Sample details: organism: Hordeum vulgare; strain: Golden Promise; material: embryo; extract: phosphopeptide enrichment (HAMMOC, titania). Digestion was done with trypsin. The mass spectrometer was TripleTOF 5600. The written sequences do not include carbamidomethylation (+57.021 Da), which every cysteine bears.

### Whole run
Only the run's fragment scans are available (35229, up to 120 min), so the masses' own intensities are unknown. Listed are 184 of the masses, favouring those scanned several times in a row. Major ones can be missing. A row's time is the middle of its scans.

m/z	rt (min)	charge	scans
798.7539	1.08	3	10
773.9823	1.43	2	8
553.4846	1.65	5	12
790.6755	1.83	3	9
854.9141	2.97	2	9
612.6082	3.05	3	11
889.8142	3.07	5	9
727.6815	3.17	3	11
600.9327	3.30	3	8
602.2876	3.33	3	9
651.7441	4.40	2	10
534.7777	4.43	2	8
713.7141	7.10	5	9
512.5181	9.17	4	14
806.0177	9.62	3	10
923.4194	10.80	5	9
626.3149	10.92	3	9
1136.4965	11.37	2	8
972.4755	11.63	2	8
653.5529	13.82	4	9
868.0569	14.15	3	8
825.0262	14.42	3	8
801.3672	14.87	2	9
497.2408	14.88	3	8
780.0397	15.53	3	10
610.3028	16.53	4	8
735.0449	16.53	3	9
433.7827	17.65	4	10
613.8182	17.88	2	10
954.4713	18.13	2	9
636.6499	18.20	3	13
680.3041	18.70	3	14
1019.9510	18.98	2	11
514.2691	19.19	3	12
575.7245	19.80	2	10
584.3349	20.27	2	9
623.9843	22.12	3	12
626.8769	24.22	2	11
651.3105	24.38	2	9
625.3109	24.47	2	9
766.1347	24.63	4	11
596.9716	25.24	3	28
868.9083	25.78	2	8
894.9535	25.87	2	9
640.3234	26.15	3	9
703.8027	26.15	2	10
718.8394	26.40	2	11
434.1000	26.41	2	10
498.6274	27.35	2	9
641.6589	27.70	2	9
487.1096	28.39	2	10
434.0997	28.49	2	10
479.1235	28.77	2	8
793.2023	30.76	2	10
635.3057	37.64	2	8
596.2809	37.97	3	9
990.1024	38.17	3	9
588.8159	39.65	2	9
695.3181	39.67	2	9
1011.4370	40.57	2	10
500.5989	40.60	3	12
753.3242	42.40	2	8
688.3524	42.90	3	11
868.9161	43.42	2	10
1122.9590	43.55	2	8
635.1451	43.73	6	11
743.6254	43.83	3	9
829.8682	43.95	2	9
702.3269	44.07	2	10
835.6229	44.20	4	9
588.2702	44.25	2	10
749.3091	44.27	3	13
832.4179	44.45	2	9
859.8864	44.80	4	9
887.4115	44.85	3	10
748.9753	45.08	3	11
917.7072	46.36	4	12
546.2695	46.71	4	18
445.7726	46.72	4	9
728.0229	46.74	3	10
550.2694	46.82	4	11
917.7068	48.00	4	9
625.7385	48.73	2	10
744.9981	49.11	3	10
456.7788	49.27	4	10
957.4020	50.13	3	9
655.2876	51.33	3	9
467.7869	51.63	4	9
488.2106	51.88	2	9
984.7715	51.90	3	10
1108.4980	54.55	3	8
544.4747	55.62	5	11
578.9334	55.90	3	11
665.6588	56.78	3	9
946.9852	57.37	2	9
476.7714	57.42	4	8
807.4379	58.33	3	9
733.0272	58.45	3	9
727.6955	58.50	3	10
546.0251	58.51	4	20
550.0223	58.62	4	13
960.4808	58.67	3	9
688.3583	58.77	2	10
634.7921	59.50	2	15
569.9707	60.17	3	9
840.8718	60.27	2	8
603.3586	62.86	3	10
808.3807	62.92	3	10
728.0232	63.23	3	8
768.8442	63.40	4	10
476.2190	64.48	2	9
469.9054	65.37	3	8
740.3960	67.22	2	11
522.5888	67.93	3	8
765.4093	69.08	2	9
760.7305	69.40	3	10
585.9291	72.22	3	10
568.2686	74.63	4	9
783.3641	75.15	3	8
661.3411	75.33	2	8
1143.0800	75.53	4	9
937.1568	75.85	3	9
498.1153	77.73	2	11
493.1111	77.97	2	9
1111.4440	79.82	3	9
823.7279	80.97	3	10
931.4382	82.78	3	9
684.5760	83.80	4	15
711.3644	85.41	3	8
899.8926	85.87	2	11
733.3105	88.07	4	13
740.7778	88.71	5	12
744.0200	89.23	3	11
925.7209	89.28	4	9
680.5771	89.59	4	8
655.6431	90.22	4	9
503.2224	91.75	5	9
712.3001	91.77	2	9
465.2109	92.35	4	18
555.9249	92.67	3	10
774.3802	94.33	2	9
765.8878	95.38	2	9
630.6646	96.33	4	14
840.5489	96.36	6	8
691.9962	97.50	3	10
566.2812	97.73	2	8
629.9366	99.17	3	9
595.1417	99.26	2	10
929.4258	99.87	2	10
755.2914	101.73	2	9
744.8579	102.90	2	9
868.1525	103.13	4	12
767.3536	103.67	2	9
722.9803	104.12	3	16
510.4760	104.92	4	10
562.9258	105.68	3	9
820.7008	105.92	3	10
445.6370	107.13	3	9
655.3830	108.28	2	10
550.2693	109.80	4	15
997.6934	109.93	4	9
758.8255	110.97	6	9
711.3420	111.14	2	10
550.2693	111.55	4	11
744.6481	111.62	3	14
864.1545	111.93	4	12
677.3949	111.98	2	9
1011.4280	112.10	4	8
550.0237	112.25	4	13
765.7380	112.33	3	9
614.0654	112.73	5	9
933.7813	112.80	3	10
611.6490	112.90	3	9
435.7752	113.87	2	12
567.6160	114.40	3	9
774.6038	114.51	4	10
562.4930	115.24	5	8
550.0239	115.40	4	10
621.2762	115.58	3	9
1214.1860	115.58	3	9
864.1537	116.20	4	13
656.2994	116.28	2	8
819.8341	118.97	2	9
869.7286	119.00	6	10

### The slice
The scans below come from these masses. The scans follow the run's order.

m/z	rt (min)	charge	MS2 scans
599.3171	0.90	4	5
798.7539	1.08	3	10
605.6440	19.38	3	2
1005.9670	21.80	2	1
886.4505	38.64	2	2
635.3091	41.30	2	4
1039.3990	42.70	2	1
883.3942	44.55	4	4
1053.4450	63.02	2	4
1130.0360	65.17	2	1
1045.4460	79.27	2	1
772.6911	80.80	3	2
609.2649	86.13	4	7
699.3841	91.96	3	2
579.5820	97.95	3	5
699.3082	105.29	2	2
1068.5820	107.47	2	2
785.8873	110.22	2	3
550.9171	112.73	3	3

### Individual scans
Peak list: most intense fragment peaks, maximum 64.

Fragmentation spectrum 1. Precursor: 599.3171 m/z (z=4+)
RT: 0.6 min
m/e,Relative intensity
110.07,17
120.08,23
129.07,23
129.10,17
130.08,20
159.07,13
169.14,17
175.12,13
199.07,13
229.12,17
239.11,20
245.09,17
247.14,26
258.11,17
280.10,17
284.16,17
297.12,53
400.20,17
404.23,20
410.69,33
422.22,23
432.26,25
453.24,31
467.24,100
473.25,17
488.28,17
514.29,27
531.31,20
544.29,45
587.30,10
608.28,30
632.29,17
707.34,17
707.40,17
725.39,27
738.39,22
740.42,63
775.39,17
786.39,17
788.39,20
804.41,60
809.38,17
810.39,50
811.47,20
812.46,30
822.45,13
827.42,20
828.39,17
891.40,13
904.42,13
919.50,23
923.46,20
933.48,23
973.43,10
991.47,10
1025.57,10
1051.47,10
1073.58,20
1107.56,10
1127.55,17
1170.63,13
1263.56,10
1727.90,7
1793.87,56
Best match: RGRSS(ph)PVLPPPPPGPPPPAAQNK, leaning; else RGRS(ph)SPVLPPPPPGPPPPAAQNK, doubtful
Ions assigned (first sequence):
- 129.10: y1-H2O
- 130.08: y1-NH3
- 410.69: b7++
- 467.24: b8++
- 725.39: y7
- 822.45: y8
- 919.50: y9
- 933.48: b8
- 1073.58: y11
- 1170.63: y12

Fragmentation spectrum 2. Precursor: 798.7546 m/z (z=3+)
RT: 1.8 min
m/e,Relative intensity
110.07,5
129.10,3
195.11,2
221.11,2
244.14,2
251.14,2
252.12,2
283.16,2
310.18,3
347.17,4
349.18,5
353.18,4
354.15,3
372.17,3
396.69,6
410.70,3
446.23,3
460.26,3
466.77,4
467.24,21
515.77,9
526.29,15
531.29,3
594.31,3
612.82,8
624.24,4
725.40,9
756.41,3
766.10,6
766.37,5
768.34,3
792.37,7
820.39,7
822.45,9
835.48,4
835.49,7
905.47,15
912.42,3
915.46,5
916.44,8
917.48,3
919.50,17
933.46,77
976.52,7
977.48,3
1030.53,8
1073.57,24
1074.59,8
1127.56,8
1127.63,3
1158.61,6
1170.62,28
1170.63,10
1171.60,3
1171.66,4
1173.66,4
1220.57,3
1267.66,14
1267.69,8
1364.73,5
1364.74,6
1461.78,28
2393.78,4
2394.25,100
Best match: RGRSS(ph)PVLPPPPPGPPPPAAQNK, leaning; else RGRS(ph)SPVLPPPPPGPPPPAAQNK, doubtful
Ions assigned (first sequence):
- 129.10: y1-H2O
- 195.11: y3++
- 410.70: b7++
- 460.26: y4
- 466.77: b9-H3PO4++
- 467.24: b8++
- 515.77: b9++
- 526.29: b5-H3PO4
- 531.29: y5
- 612.82: b11++
- 725.40: y7
- 766.10: precursor-H3PO4+++
- 820.39: b7
- 822.45: y8
- 835.49: b8-H3PO4
- 905.47: a8
- 915.46: b8-H2O
- 916.44: b8-NH3
- 919.50: y9
- 933.46: b8
- 976.52: y10
- 1030.53: b9
- 1073.57: y11
- 1127.56: b10
- 1170.62: y12
- 1267.69: y13
- 1364.74: y14
- 1461.78: y15
- 2394.25: precursor

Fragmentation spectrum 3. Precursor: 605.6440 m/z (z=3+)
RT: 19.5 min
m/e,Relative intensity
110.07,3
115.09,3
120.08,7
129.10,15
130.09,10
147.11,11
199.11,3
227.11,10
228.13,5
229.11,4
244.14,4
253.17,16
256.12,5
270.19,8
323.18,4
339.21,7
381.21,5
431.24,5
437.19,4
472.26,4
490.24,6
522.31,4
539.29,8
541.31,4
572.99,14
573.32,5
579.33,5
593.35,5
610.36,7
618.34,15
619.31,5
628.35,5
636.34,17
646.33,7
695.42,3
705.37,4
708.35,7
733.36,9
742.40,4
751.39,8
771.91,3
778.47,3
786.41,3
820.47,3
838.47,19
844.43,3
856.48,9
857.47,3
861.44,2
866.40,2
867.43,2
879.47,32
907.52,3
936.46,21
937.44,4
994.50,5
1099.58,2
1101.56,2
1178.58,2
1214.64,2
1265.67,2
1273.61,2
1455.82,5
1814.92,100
Best match: LRS(ph)LSALDSRPGTFSK, fairly confident
Ions assigned:
- 120.08: imm F
- 129.10: y1-H2O
- 130.09: y1-NH3
- 147.11: y1
- 244.14: int SR
- 253.17: b2-NH3
- 270.19: b2
- 339.21: b3-H3PO4
- 381.21: y3
- 431.24: y8-H2O++
- 437.19: b3
- 472.26: int LDSR
- 490.24: int PGTFS
- 539.29: y5
- 541.31: b10-H3PO4++
- 572.99: precursor-H3PO4+++
- 610.36: b6-H3PO4
- 618.34: b12-H3PO4++
- 619.31: b5-H2O
- 636.34: y6
- 708.35: b6
- 742.40: b14-H3PO4++
- 838.47: b8-H3PO4
- 861.44: y8-H2O
- 879.47: y8
- 936.46: b8
- 994.50: y9
- 1265.67: y12
- 1814.92: precursor

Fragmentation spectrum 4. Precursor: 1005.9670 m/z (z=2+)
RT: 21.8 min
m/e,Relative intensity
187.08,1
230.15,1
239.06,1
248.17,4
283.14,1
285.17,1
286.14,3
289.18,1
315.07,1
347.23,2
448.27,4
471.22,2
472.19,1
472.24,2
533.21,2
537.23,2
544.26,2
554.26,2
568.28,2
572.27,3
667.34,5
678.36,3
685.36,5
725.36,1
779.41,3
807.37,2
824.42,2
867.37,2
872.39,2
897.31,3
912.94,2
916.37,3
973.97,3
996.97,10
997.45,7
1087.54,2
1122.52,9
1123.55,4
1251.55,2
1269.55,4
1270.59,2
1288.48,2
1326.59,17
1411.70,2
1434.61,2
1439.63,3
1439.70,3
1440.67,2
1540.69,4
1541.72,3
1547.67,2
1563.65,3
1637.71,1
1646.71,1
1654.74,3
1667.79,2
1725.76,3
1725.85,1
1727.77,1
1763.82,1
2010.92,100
Best match: DAVANTLGM(ox)GGDNTTETVTK, confident
Ions assigned:
- 230.15: y2-H2O
- 286.14: b3
- 347.23: y3
- 448.27: y4
- 471.22: b5
- 554.26: b6-H2O
- 572.27: b6
- 667.34: b7-H2O
- 678.36: y6
- 685.36: b7
- 725.36: b8-NH3
- 779.41: y7
- 872.39: b9-NH3
- 912.94: y18++
- 973.97: precursor-CH4SO++
- 996.97: precursor-H2O++
- 997.45: precursor-NH3++
- 1122.52: y11
- 1251.55: y12-H2O
- 1269.55: y12
- 1326.59: y13
- 1434.61: b15
- 1540.69: y15
- 1563.65: b16
- 1637.71: y16-NH3
- 1646.71: b17-H2O
- 1654.74: y16
- 2010.92: precursor

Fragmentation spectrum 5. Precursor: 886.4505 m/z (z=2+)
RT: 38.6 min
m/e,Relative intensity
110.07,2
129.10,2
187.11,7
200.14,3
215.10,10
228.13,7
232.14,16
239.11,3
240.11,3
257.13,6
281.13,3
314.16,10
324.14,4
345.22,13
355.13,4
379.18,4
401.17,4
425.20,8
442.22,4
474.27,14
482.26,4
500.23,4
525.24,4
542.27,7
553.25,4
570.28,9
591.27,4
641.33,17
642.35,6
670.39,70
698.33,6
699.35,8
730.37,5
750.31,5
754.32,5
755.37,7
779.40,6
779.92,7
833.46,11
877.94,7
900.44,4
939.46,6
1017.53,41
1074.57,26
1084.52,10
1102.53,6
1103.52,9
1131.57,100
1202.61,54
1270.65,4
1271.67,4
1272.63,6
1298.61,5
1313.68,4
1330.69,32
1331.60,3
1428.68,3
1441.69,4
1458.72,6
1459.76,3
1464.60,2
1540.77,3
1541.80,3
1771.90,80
Best match: DVVQQAGGPSYPVELGR, confident
Ions assigned:
- 187.11: a2
- 200.14: int VQ-CO
- 215.10: b2
- 228.13: int VQ
- 232.14: y2
- 345.22: y3
- 425.20: b4-NH3
- 474.27: y4
- 553.25: b5-NH3
- 570.28: b5
- 641.33: b6
- 670.39: y6
- 755.37: b8
- 779.40: y15++
- 833.46: y7
- 877.94: precursor-NH3++
- 939.46: b10
- 1017.53: y9
- 1074.57: y10
- 1084.52: b11-H2O
- 1102.53: b11
- 1131.57: y11
- 1202.61: y12
- 1330.69: y13
- 1441.69: y14-NH3
- 1458.72: y14
- 1540.77: b15
- 1771.90: precursor

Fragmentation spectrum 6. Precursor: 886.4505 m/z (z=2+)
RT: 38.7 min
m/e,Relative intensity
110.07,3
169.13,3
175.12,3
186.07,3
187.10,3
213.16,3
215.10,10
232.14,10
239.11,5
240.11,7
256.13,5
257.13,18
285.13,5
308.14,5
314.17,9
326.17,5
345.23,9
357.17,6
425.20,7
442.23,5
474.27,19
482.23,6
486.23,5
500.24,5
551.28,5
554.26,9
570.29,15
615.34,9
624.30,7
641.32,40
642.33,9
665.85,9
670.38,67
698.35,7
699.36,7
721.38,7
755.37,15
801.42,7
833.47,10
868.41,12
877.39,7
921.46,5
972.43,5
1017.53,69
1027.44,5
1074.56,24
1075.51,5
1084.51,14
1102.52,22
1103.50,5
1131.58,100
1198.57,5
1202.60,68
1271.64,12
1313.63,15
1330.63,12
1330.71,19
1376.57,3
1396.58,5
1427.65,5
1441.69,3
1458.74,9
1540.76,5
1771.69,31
Same precursor as scan 5 and at about the same time. Shared peaks include scan 5's y3, y4, y6, y9, y10, y11, y12 and y14.
Best match: DVVQQAGGPSYPVELGR, confident
Ions assigned:
- 175.12: y1
- 215.10: b2
- 232.14: y2
- 257.13: int QQ
- 314.17: b3
- 326.17: int PVE
- 345.23: y3
- 425.20: b4-NH3
- 442.23: b4
- 474.27: y4
- 570.29: b5
- 624.30: b6-NH3
- 641.32: b6
- 665.85: y13++
- 670.38: y6
- 698.35: b7
- 755.37: b8
- 921.46: b10-H2O
- 1017.53: y9
- 1074.56: y10
- 1084.51: b11-H2O
- 1102.52: b11
- 1131.58: y11
- 1202.60: y12
- 1313.63: y13-NH3
- 1427.65: b14
- 1441.69: y14-NH3
- 1458.74: y14
- 1540.76: b15

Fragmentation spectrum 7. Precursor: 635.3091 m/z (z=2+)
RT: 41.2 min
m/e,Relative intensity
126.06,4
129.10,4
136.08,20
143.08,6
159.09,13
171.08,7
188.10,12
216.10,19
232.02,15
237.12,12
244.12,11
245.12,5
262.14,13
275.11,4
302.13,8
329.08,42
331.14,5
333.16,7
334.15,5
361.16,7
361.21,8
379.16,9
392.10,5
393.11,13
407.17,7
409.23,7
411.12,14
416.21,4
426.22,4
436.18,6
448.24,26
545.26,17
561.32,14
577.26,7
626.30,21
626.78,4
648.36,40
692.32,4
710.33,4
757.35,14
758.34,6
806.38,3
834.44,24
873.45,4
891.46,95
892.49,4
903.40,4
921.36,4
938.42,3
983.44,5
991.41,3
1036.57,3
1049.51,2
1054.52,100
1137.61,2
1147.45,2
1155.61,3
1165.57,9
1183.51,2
Best match: NTYGWSISVDK, confident
Ions assigned:
- 129.10: y1-H2O
- 136.08: imm Y
- 159.09: imm W
- 188.10: a2
- 216.10: b2
- 245.12: y2-NH3
- 262.14: y2
- 361.16: b3-H2O
- 361.21: y3
- 379.16: b3
- 407.17: int YGW
- 436.18: b4
- 448.24: y4
- 561.32: y5
- 626.30: precursor-H2O++
- 648.36: y6
- 834.44: y7
- 873.45: y8-H2O
- 891.46: y8
- 1054.52: y9

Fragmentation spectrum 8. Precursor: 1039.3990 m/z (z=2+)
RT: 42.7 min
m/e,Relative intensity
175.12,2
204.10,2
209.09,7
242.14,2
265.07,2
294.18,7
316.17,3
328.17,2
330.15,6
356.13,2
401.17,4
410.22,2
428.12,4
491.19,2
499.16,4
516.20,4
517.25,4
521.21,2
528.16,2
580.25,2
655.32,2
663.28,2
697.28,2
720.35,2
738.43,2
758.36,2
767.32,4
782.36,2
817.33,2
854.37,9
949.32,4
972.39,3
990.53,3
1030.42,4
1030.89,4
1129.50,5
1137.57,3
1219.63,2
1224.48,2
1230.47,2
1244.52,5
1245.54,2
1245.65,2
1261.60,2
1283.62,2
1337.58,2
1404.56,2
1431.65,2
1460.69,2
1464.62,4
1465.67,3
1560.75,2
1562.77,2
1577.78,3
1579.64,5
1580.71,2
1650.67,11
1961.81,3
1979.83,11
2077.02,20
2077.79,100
Best match: S(ph)PYADGYDGFASSYNNGGR, fairly confident; else SPY(ph)ADGYDGFASSYNNGGR, doubtful
Ions assigned (first sequence):
- 175.12: y1
- 428.12: b3
- 499.16: b4
- 517.25: y5
- 663.28: y6-NH3
- 817.33: y16-NH3++
- 854.37: y8
- 949.32: b8
- 1030.89: precursor-NH3++
- 1129.50: y11
- 1244.52: y12
- 1464.62: y14
- 1579.64: y15
- 1650.67: y16
- 2077.79: precursor

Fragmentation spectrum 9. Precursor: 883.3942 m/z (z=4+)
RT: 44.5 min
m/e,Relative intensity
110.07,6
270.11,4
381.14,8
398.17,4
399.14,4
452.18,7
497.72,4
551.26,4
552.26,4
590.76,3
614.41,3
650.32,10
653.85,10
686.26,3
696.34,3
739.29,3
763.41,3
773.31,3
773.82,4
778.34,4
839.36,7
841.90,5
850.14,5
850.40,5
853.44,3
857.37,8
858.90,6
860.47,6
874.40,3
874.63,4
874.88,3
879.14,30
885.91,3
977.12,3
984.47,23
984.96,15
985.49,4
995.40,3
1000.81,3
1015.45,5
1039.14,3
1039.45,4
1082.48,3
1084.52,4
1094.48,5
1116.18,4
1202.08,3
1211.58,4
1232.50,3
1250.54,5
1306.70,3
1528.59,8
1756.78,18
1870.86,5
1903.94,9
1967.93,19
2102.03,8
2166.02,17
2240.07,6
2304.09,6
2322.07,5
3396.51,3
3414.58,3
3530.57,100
Best match: QGTEADTATHVSS(ph)PTPTSNM(ox)DNAGSYAEAVLRR, tentative; else QGTEADTATHVS(ph)SPTPTSNM(ox)DNAGSYAEAVLRR, doubtful; else QGTEADTAT(ph)HVSSPTPTSNM(ox)DNAGSYAEAVLRR, doubtful; else QGTEADTATHVSSPT(ph)PTSNM(ox)DNAGSYAEAVLRR, doubtful
Ions assigned (first sequence):
- 110.07: imm H
- 270.11: b3-NH3
- 398.17: b4-H2O
- 497.72: b10-H2O++
- 590.76: b12-H2O++
- 614.41: y5
- 653.85: y12++
- 686.26: b7-NH3
- 773.31: b15-H2O++
- 778.34: y21+++
- 841.90: y15++
- 857.37: b9-H2O
- 858.90: precursor-H3PO4++++
- 879.14: precursor-NH3++++
- 977.12: y27+++
- 984.47: y18++
- 995.40: b10-NH3
- 1015.45: y28+++
- 1039.14: y29+++
- 1094.48: b11-NH3
- 1306.70: y12
- 1870.86: y17
- 1967.93: y18
- 2102.03: y20-CH4SO
- 2166.02: y20
- 2322.07: y22-H3PO4
- 3530.57: precursor

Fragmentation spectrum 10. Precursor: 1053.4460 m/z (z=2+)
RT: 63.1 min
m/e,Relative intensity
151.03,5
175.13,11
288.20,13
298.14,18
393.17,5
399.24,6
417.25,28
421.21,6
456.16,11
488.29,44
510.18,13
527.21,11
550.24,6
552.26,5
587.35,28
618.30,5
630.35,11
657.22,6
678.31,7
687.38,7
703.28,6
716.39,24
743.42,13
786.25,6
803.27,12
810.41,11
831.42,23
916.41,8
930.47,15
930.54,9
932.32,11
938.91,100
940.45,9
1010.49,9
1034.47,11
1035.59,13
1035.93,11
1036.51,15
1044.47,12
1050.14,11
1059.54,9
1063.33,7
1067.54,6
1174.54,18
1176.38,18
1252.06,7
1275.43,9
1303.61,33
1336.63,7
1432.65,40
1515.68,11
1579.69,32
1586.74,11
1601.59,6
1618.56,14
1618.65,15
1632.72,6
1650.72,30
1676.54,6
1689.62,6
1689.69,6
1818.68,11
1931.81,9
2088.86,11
Best match: DNPEAM(ox)EEDEVDEVAEIR, confident
Ions assigned:
- 288.20: y2
- 399.24: y3-H2O
- 417.25: y3
- 456.16: b4
- 488.29: y4
- 510.18: b5-NH3
- 527.21: b5
- 587.35: y5
- 657.22: b6-NH3
- 716.39: y6
- 786.25: b7-NH3
- 803.27: b7
- 831.42: y7
- 930.47: y8
- 932.32: b8
- 938.91: y16++
- 1059.54: y9
- 1174.54: y10
- 1176.38: b10
- 1303.61: y11
- 1432.65: y12
- 1515.68: y13-CH4SO
- 1579.69: y13
- 1601.59: b14-NH3
- 1632.72: y14-H2O
- 1650.72: y14
- 1689.62: b15
- 1818.68: b16

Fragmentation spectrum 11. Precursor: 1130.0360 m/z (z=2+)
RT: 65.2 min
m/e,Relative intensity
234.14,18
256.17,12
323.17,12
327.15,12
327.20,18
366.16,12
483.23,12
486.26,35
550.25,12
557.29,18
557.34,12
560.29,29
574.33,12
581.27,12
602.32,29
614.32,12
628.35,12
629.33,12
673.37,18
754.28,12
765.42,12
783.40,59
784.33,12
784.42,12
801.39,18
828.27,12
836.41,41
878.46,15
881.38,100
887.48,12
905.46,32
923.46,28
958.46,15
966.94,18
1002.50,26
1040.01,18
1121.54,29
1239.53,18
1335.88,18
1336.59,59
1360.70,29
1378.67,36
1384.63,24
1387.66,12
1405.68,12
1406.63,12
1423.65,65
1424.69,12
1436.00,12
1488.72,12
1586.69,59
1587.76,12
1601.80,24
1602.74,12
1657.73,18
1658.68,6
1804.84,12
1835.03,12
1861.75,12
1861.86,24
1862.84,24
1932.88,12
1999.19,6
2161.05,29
Best match: LAAAAGFAYSPTGSLPGSPS(ph)AASK, tentative; else LAAAAGFAYSPTGSLPGS(ph)PSAASK, doubtful; else LAAAAGFAYSPTGSLPGSPSAAS(ph)K, doubtful
Ions assigned (first sequence):
- 234.14: y2
- 327.20: b4
- 602.32: b7
- 629.33: y7-H3PO4
- 673.37: b8
- 783.40: y9-H3PO4
- 784.33: y8
- 881.38: y9
- 905.46: b10-H2O
- 923.46: b10
- 966.94: y20++
- 1002.50: b11-H2O
- 1121.54: b12
- 1336.59: y14
- 1360.70: b15-H2O
- 1378.67: b15
- 1406.63: y15-NH3
- 1423.65: y15
- 1488.72: y16-H3PO4
- 1586.69: y16
- 1601.80: b18-H2O
- 1657.73: y17
- 1804.84: y18
- 1861.86: y19
- 1932.88: y20

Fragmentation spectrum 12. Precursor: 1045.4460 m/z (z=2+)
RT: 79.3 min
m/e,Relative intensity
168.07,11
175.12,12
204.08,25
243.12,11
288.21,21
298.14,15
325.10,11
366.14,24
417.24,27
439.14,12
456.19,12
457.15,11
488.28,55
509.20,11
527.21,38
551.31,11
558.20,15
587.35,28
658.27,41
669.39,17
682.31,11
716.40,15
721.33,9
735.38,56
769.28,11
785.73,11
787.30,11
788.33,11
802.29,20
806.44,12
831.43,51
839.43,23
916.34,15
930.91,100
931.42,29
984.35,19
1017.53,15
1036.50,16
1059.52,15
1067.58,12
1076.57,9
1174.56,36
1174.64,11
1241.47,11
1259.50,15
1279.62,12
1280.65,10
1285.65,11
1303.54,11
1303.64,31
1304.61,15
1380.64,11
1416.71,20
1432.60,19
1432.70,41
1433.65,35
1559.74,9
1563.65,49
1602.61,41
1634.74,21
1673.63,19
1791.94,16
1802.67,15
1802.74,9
Against scan 10, the neutral mass is about 16.00 Da lighter. Shared peaks include that scan's y2, y3, y4, y5, y6, y7, y9 and y10. Moved by the same mass, divided by the ion's charge: that scan's b15 to 1673.63, b16 to 1802.67, y14 to 1634.74, y16++ to 930.91.
Best match: DNPEAMEEDEVDEVAEIR, confident
Ions assigned:
- 175.12: y1
- 288.21: y2
- 417.24: y3
- 439.14: b4-NH3
- 488.28: y4
- 509.20: b5-H2O
- 527.21: b5
- 587.35: y5
- 716.40: y6
- 769.28: b7-H2O
- 787.30: b7
- 831.43: y7
- 916.34: b8
- 930.91: y16++
- 1059.52: y9
- 1174.56: y10
- 1241.47: b11-H2O
- 1259.50: b11
- 1602.61: b14
- 1634.74: y14
- 1673.63: b15
- 1802.67: b16

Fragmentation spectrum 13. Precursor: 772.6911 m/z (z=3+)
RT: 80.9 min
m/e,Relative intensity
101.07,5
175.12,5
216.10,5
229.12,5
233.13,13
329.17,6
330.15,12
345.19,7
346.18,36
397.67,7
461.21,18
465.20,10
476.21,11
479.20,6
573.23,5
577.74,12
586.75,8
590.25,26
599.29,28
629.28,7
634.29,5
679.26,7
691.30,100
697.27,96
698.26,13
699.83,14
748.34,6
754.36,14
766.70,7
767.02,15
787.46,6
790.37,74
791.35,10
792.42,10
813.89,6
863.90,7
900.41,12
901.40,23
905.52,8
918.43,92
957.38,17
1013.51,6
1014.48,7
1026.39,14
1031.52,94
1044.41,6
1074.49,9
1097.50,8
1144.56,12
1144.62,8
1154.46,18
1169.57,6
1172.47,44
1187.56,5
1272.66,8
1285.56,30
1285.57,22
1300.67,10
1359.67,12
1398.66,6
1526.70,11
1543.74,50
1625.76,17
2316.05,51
Best match: RTSS(ph)ANPYSQILQVTEDGNR, leaning; else RTS(ph)SANPYSQILQVTEDGNR, doubtful; else RT(ph)SSANPYSQILQVTEDGNR, doubtful
Ions assigned (first sequence):
- 101.07: imm Q
- 175.12: y1
- 216.10: int SQ
- 345.19: b3
- 346.18: y3
- 461.21: y4
- 476.21: int PYSQ
- 479.20: b8++
- 573.23: y5-NH3
- 577.74: b10-H2O++
- 586.75: b10++
- 590.25: y5
- 599.29: b6-H3PO4
- 634.29: b11-H2O++
- 679.26: b6-H2O
- 691.30: y6
- 697.27: b6
- 699.83: b12++
- 766.70: precursor-H2O+++
- 767.02: precursor-NH3+++
- 790.37: y7
- 863.90: b15++
- 900.41: y8-H2O
- 901.40: y8-NH3
- 918.43: y8
- 957.38: b8
- 1013.51: y9-H2O
- 1014.48: y9-NH3
- 1026.39: b9-H2O
- 1031.52: y9
- 1044.41: b9
- 1074.49: b10-H3PO4
- 1154.46: b10-H2O
- 1172.47: b10
- 1187.56: b11-H3PO4
- 1272.66: y11
- 1285.56: b11
- 1300.67: b12-H3PO4
- 1359.67: y12
- 1398.66: b12
- 1526.70: b13
- 1625.76: b14
- 2316.05: precursor

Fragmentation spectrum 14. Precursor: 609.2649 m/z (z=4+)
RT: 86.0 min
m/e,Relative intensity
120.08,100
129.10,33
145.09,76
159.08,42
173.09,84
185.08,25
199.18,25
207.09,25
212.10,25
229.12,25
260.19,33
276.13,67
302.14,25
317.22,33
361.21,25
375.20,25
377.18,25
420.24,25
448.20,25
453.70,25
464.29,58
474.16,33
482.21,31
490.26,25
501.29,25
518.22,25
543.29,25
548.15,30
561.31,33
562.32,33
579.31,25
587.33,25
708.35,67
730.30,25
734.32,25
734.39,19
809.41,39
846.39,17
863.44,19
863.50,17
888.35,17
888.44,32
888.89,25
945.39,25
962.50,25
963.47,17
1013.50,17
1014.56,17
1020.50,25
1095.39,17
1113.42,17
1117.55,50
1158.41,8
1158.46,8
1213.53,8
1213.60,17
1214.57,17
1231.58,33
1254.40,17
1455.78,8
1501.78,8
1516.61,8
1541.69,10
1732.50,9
Best match: no reliable match

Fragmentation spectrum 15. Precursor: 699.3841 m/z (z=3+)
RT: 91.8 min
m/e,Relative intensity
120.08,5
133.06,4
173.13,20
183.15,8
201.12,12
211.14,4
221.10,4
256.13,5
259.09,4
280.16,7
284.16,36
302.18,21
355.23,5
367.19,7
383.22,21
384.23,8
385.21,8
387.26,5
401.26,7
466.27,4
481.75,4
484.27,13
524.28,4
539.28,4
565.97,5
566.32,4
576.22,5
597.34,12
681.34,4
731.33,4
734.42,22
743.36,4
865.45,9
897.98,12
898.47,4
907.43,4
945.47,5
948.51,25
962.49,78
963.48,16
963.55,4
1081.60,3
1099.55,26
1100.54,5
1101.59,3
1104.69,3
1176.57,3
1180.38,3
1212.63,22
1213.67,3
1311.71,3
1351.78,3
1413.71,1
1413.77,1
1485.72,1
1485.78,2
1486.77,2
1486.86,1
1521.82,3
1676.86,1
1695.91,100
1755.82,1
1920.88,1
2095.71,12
Best match: SLTVPISSVIHPGYEEVLR, confident
Ions assigned:
- 173.13: a2
- 201.12: b2
- 211.14: int PI
- 259.09: int EE
- 284.16: b3-H2O
- 302.18: b3
- 383.22: b4-H2O
- 385.21: int PISS
- 481.75: y8++
- 865.45: y7
- 897.98: y16++
- 945.47: y8-NH3
- 948.51: y17++
- 962.49: y8
- 1099.55: y9
- 1212.63: y10
- 1311.71: y11
- 1485.78: y13
- 1695.91: y15

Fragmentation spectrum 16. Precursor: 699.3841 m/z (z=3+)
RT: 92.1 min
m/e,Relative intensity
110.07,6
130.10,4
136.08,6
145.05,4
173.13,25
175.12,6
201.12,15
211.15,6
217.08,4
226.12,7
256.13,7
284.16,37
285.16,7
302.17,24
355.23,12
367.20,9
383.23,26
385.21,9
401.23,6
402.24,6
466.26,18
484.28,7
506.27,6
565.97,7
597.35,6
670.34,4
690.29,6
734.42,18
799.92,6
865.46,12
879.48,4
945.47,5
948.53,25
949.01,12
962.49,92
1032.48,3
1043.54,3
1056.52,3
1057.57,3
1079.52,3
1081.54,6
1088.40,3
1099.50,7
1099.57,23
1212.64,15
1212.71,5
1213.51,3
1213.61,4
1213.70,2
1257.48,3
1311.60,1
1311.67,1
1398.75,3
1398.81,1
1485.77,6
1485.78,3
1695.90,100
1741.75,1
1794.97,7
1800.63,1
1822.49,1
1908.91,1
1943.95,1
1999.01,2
Same precursor as scan 15 and at about the same time. The peaks in common include scan 15's b2, b3, y8, y9, y10, y13, y15 and y17++.
Best match: SLTVPISSVIHPGYEEVLR, confident
Ions assigned:
- 110.07: imm H
- 136.08: imm Y
- 173.13: a2
- 175.12: y1
- 201.12: b2
- 284.16: b3-H2O
- 302.17: b3
- 383.23: b4-H2O
- 385.21: int PISS
- 484.28: int PISSV
- 799.92: y14++
- 945.47: y8-NH3
- 948.53: y17++
- 962.49: y8
- 1081.54: y9-H2O
- 1099.57: y9
- 1212.64: y10
- 1213.70: b12-H2O
- 1398.75: y12
- 1485.77: y13
- 1695.90: y15
- 1794.97: y16

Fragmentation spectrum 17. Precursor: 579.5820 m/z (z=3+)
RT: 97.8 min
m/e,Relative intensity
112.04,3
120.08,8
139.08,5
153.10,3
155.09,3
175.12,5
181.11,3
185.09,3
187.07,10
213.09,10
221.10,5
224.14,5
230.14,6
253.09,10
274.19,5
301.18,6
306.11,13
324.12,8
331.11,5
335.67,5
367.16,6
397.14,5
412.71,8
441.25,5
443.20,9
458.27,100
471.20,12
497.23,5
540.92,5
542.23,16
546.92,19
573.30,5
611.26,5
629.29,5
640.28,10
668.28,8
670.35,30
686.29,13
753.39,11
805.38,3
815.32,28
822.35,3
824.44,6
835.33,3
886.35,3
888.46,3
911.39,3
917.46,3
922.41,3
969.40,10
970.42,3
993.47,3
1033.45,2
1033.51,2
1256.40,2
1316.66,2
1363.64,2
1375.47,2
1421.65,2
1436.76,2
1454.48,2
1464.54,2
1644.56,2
Best match: HDAFASGEAT(ph)PDPSVR, confident
Ions assigned:
- 120.08: imm F
- 175.12: y1
- 185.09: int PS
- 213.09: int PD
- 253.09: b2
- 274.19: y2
- 306.11: b3-H2O
- 335.67: y6++
- 412.71: y8-H3PO4++
- 441.25: y4-NH3
- 458.27: y4
- 471.20: b4
- 542.23: b5
- 546.92: precursor-H3PO4+++
- 573.30: y5
- 611.26: b6-H2O
- 668.28: b7-H2O
- 670.35: y6
- 686.29: b7
- 753.39: y7-H3PO4
- 815.32: b8
- 824.44: y8-H3PO4
- 922.41: y8
- 969.40: b10-H3PO4
- 1033.45: y9-H2O

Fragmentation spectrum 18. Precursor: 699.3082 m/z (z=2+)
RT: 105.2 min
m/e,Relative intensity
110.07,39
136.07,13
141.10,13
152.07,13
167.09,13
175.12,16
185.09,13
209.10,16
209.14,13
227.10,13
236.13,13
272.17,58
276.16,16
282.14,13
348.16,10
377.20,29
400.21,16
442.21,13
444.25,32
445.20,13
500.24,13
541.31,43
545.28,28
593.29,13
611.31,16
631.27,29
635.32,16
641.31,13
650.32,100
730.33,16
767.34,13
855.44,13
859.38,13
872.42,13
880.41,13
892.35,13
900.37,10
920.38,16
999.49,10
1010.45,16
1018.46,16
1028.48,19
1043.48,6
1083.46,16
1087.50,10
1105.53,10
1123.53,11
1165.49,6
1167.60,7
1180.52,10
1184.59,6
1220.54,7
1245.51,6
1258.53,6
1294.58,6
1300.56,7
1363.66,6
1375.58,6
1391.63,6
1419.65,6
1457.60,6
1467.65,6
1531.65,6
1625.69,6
Best match: PPSYADVAASS(ph)PR, fairly confident; else PPSYADVAAS(ph)SPR, doubtful
Ions assigned (first sequence):
- 136.07: imm Y
- 175.12: y1
- 272.17: y2
- 282.14: b3
- 445.20: b4
- 631.27: b6
- 650.32: precursor-H3PO4++
- 730.33: b7
- 767.34: y7
- 855.44: y9-H3PO4
- 872.42: b9
- 1028.48: b11-H3PO4
- 1105.53: y11-H3PO4
- 1300.56: y12

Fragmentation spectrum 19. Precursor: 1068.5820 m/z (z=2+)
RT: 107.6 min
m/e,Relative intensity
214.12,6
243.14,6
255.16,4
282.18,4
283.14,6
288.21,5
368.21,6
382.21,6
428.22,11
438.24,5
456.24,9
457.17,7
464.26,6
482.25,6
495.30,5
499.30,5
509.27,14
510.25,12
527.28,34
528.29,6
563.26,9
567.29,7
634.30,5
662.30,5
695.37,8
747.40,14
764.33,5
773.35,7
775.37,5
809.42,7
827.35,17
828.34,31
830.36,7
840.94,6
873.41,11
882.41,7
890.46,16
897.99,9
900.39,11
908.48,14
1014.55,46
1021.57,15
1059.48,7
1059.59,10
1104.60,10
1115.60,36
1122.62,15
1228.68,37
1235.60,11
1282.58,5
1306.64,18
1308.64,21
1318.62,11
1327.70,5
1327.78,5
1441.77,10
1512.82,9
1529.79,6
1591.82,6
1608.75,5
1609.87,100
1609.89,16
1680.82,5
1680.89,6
Best match: ELVNAPANVLTPAVLAEEASK, confident
Ions assigned:
- 243.14: b2
- 283.14: int NAP
- 438.24: b4-H2O
- 456.24: b4
- 509.27: b5-H2O
- 510.25: b5-NH3
- 527.28: b5
- 563.26: y5
- 634.30: y6
- 695.37: b7
- 747.40: y7
- 809.42: b8
- 890.46: b9-H2O
- 897.99: y18++
- 908.48: b9
- 1014.55: y10
- 1021.57: b10
- 1059.59: precursor-H2O++
- 1104.60: b11-H2O
- 1115.60: y11
- 1122.62: b11
- 1228.68: y12
- 1441.77: y14
- 1512.82: y15
- 1609.89: y16
- 1680.89: y17

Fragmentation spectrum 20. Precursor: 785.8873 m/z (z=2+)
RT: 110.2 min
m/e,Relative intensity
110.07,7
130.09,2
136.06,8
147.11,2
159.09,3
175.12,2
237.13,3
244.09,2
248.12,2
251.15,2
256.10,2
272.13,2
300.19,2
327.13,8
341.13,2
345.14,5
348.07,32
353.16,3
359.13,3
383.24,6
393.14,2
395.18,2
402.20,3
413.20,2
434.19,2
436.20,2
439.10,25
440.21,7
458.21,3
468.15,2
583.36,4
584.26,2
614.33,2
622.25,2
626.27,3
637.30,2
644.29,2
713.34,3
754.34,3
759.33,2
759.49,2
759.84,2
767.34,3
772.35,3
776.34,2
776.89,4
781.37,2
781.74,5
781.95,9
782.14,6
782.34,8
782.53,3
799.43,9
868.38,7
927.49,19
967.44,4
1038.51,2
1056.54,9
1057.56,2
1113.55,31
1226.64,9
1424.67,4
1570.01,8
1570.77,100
Best match: GDATLGEGASESLHVK, confident
Ions assigned:
- 110.07: imm H
- 244.09: b3
- 327.13: b4-H2O
- 345.14: b4
- 383.24: y3
- 440.21: b5-H2O
- 583.36: y5
- 626.27: b7-H2O
- 644.29: b7
- 754.34: b9-H2O
- 772.35: b9
- 776.89: precursor-H2O++
- 799.43: y7
- 927.49: y9
- 1038.51: y10-H2O
- 1056.54: y10
- 1113.55: y11
- 1226.64: y12
- 1424.67: b15
- 1570.77: precursor

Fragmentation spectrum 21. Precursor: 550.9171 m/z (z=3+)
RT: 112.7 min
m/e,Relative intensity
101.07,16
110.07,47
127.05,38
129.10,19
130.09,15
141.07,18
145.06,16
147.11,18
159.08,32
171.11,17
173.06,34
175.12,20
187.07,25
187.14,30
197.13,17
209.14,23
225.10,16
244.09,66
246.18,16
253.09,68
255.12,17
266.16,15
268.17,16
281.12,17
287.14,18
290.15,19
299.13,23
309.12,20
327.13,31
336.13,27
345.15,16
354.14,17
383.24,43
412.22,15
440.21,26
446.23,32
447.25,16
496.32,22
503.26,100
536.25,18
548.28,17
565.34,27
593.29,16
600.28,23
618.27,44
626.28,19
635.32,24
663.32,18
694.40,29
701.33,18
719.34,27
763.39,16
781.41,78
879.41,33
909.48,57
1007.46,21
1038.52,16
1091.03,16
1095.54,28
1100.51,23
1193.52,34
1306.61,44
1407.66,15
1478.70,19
Relative to scan 20, the neutral mass is about 79.97 Da heavier. Shared peaks include that scan's b3, b4 and y3. Moved by the same mass: scan 20's y5 to 663.32, y7 to 879.41, y9 to 1007.46, y11 to 1193.52, y12 to 1306.61.
Best match: GDATLGEGASES(ph)LHVK, confident
Ions assigned:
- 110.07: imm H
- 129.10: y1-H2O
- 130.09: y1-NH3
- 145.06: a2
- 147.11: y1
- 159.08: int AS
- 171.11: int LG
- 173.06: b2
- 187.07: int DA
- 244.09: b3
- 246.18: y2
- 327.13: b4-H2O
- 345.15: b4
- 383.24: y3
- 440.21: y7++
- 496.32: y4
- 548.28: y11-H3PO4++
- 565.34: y5-H3PO4
- 626.28: b7-H2O
- 663.32: y5
- 694.40: y6-H3PO4
- 781.41: y7-H3PO4
- 879.41: y7
- 909.48: y9-H3PO4
- 1007.46: y9
- 1038.52: y10-H3PO4
- 1095.54: y11-H3PO4
- 1193.52: y11
- 1306.61: y12
- 1407.66: y13
- 1478.70: y14

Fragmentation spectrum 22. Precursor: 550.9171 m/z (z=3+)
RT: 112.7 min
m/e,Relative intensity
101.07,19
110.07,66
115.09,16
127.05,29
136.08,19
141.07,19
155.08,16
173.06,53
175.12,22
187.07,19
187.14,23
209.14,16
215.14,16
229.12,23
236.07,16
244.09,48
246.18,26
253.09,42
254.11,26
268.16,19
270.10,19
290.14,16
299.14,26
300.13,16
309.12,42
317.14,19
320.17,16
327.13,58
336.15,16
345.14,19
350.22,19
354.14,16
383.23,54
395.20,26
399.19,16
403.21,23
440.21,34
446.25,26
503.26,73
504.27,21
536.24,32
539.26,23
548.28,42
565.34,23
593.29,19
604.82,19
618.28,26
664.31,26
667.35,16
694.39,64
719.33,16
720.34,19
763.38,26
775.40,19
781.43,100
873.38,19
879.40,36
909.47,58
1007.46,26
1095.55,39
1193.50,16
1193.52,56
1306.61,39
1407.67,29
Same precursor as scan 21 and at about the same time. The peaks in common include that scan's b4, y2, y7, y7++, y9, y11, y12 and y13.
Best match: GDATLGEGASES(ph)LHVK, confident
Ions assigned:
- 110.07: imm H
- 173.06: b2
- 187.07: int DA
- 187.14: int TL-CO
- 215.14: int TL
- 244.09: b3
- 246.18: y2
- 327.13: b4-H2O
- 345.14: b4
- 440.21: y7++
- 548.28: y11-H3PO4++
- 565.34: y5-H3PO4
- 604.82: y12-H3PO4++
- 694.39: y6-H3PO4
- 781.43: y7-H3PO4
- 879.40: y7
- 909.47: y9-H3PO4
- 1007.46: y9
- 1095.55: y11-H3PO4
- 1193.52: y11
- 1306.61: y12
- 1407.67: y13

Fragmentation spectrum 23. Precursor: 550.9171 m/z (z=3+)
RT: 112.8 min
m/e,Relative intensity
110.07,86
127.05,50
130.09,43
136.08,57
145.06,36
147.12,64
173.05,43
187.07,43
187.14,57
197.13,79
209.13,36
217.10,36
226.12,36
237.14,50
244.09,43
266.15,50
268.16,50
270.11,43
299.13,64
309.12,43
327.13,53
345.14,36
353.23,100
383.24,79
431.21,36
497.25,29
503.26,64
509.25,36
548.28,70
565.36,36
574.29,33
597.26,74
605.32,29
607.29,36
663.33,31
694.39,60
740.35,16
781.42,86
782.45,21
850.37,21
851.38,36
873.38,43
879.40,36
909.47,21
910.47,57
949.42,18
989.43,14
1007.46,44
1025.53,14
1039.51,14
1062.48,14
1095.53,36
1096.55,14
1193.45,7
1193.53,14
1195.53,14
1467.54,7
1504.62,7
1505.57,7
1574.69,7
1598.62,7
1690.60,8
The same precursor as scan 21 and at about the same time. Recurring here: scan 21's b2, b3, y3, y5, y7, y9 and y11.
Best match: GDATLGEGASES(ph)LHVK, confident
Ions assigned:
- 110.07: imm H
- 130.09: y1-NH3
- 145.06: a2
- 173.05: b2
- 244.09: b3
- 327.13: b4-H2O
- 345.14: b4
- 383.24: y3
- 548.28: y11-H3PO4++
- 565.36: y5-H3PO4
- 597.26: y11++
- 663.33: y5
- 694.39: y6-H3PO4
- 781.42: y7-H3PO4
- 879.40: y7
- 909.47: y9-H3PO4
- 989.43: y9-H2O
- 1007.46: y9
- 1095.53: y11-H3PO4
- 1193.53: y11
- 1504.62: b15

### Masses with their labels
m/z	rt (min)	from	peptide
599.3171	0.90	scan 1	RGRSS(ph)PVLPPPPPGPPPPAAQNK (site uncertain)
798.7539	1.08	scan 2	RGRSS(ph)PVLPPPPPGPPPPAAQNK (site uncertain)
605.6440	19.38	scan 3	LRS(ph)LSALDSRPGTFSK
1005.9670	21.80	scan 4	DAVANTLGM(ox)GGDNTTETVTK
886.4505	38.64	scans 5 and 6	DVVQQAGGPSYPVELGR
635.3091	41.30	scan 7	NTYGWSISVDK
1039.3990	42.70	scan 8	S(ph)PYADGYDGFASSYNNGGR (site uncertain)
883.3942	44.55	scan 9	QGTEADTATHVSS(ph)PTPTSNM(ox)DNAGSYAEAVLRR (site uncertain)
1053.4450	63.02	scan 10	DNPEAM(ox)EEDEVDEVAEIR
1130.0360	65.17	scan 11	LAAAAGFAYSPTGSLPGSPS(ph)AASK (site uncertain)
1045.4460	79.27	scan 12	DNPEAMEEDEVDEVAEIR
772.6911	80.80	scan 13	RTSS(ph)ANPYSQILQVTEDGNR (site uncertain)
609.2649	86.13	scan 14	unassigned
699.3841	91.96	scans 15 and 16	SLTVPISSVIHPGYEEVLR
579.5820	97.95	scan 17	HDAFASGEAT(ph)PDPSVR
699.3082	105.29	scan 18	PPSYADVAASS(ph)PR (site uncertain)
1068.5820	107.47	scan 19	ELVNAPANVLTPAVLAEEASK
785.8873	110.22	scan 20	GDATLGEGASESLHVK
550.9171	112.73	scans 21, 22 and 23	GDATLGEGASES(ph)LHVK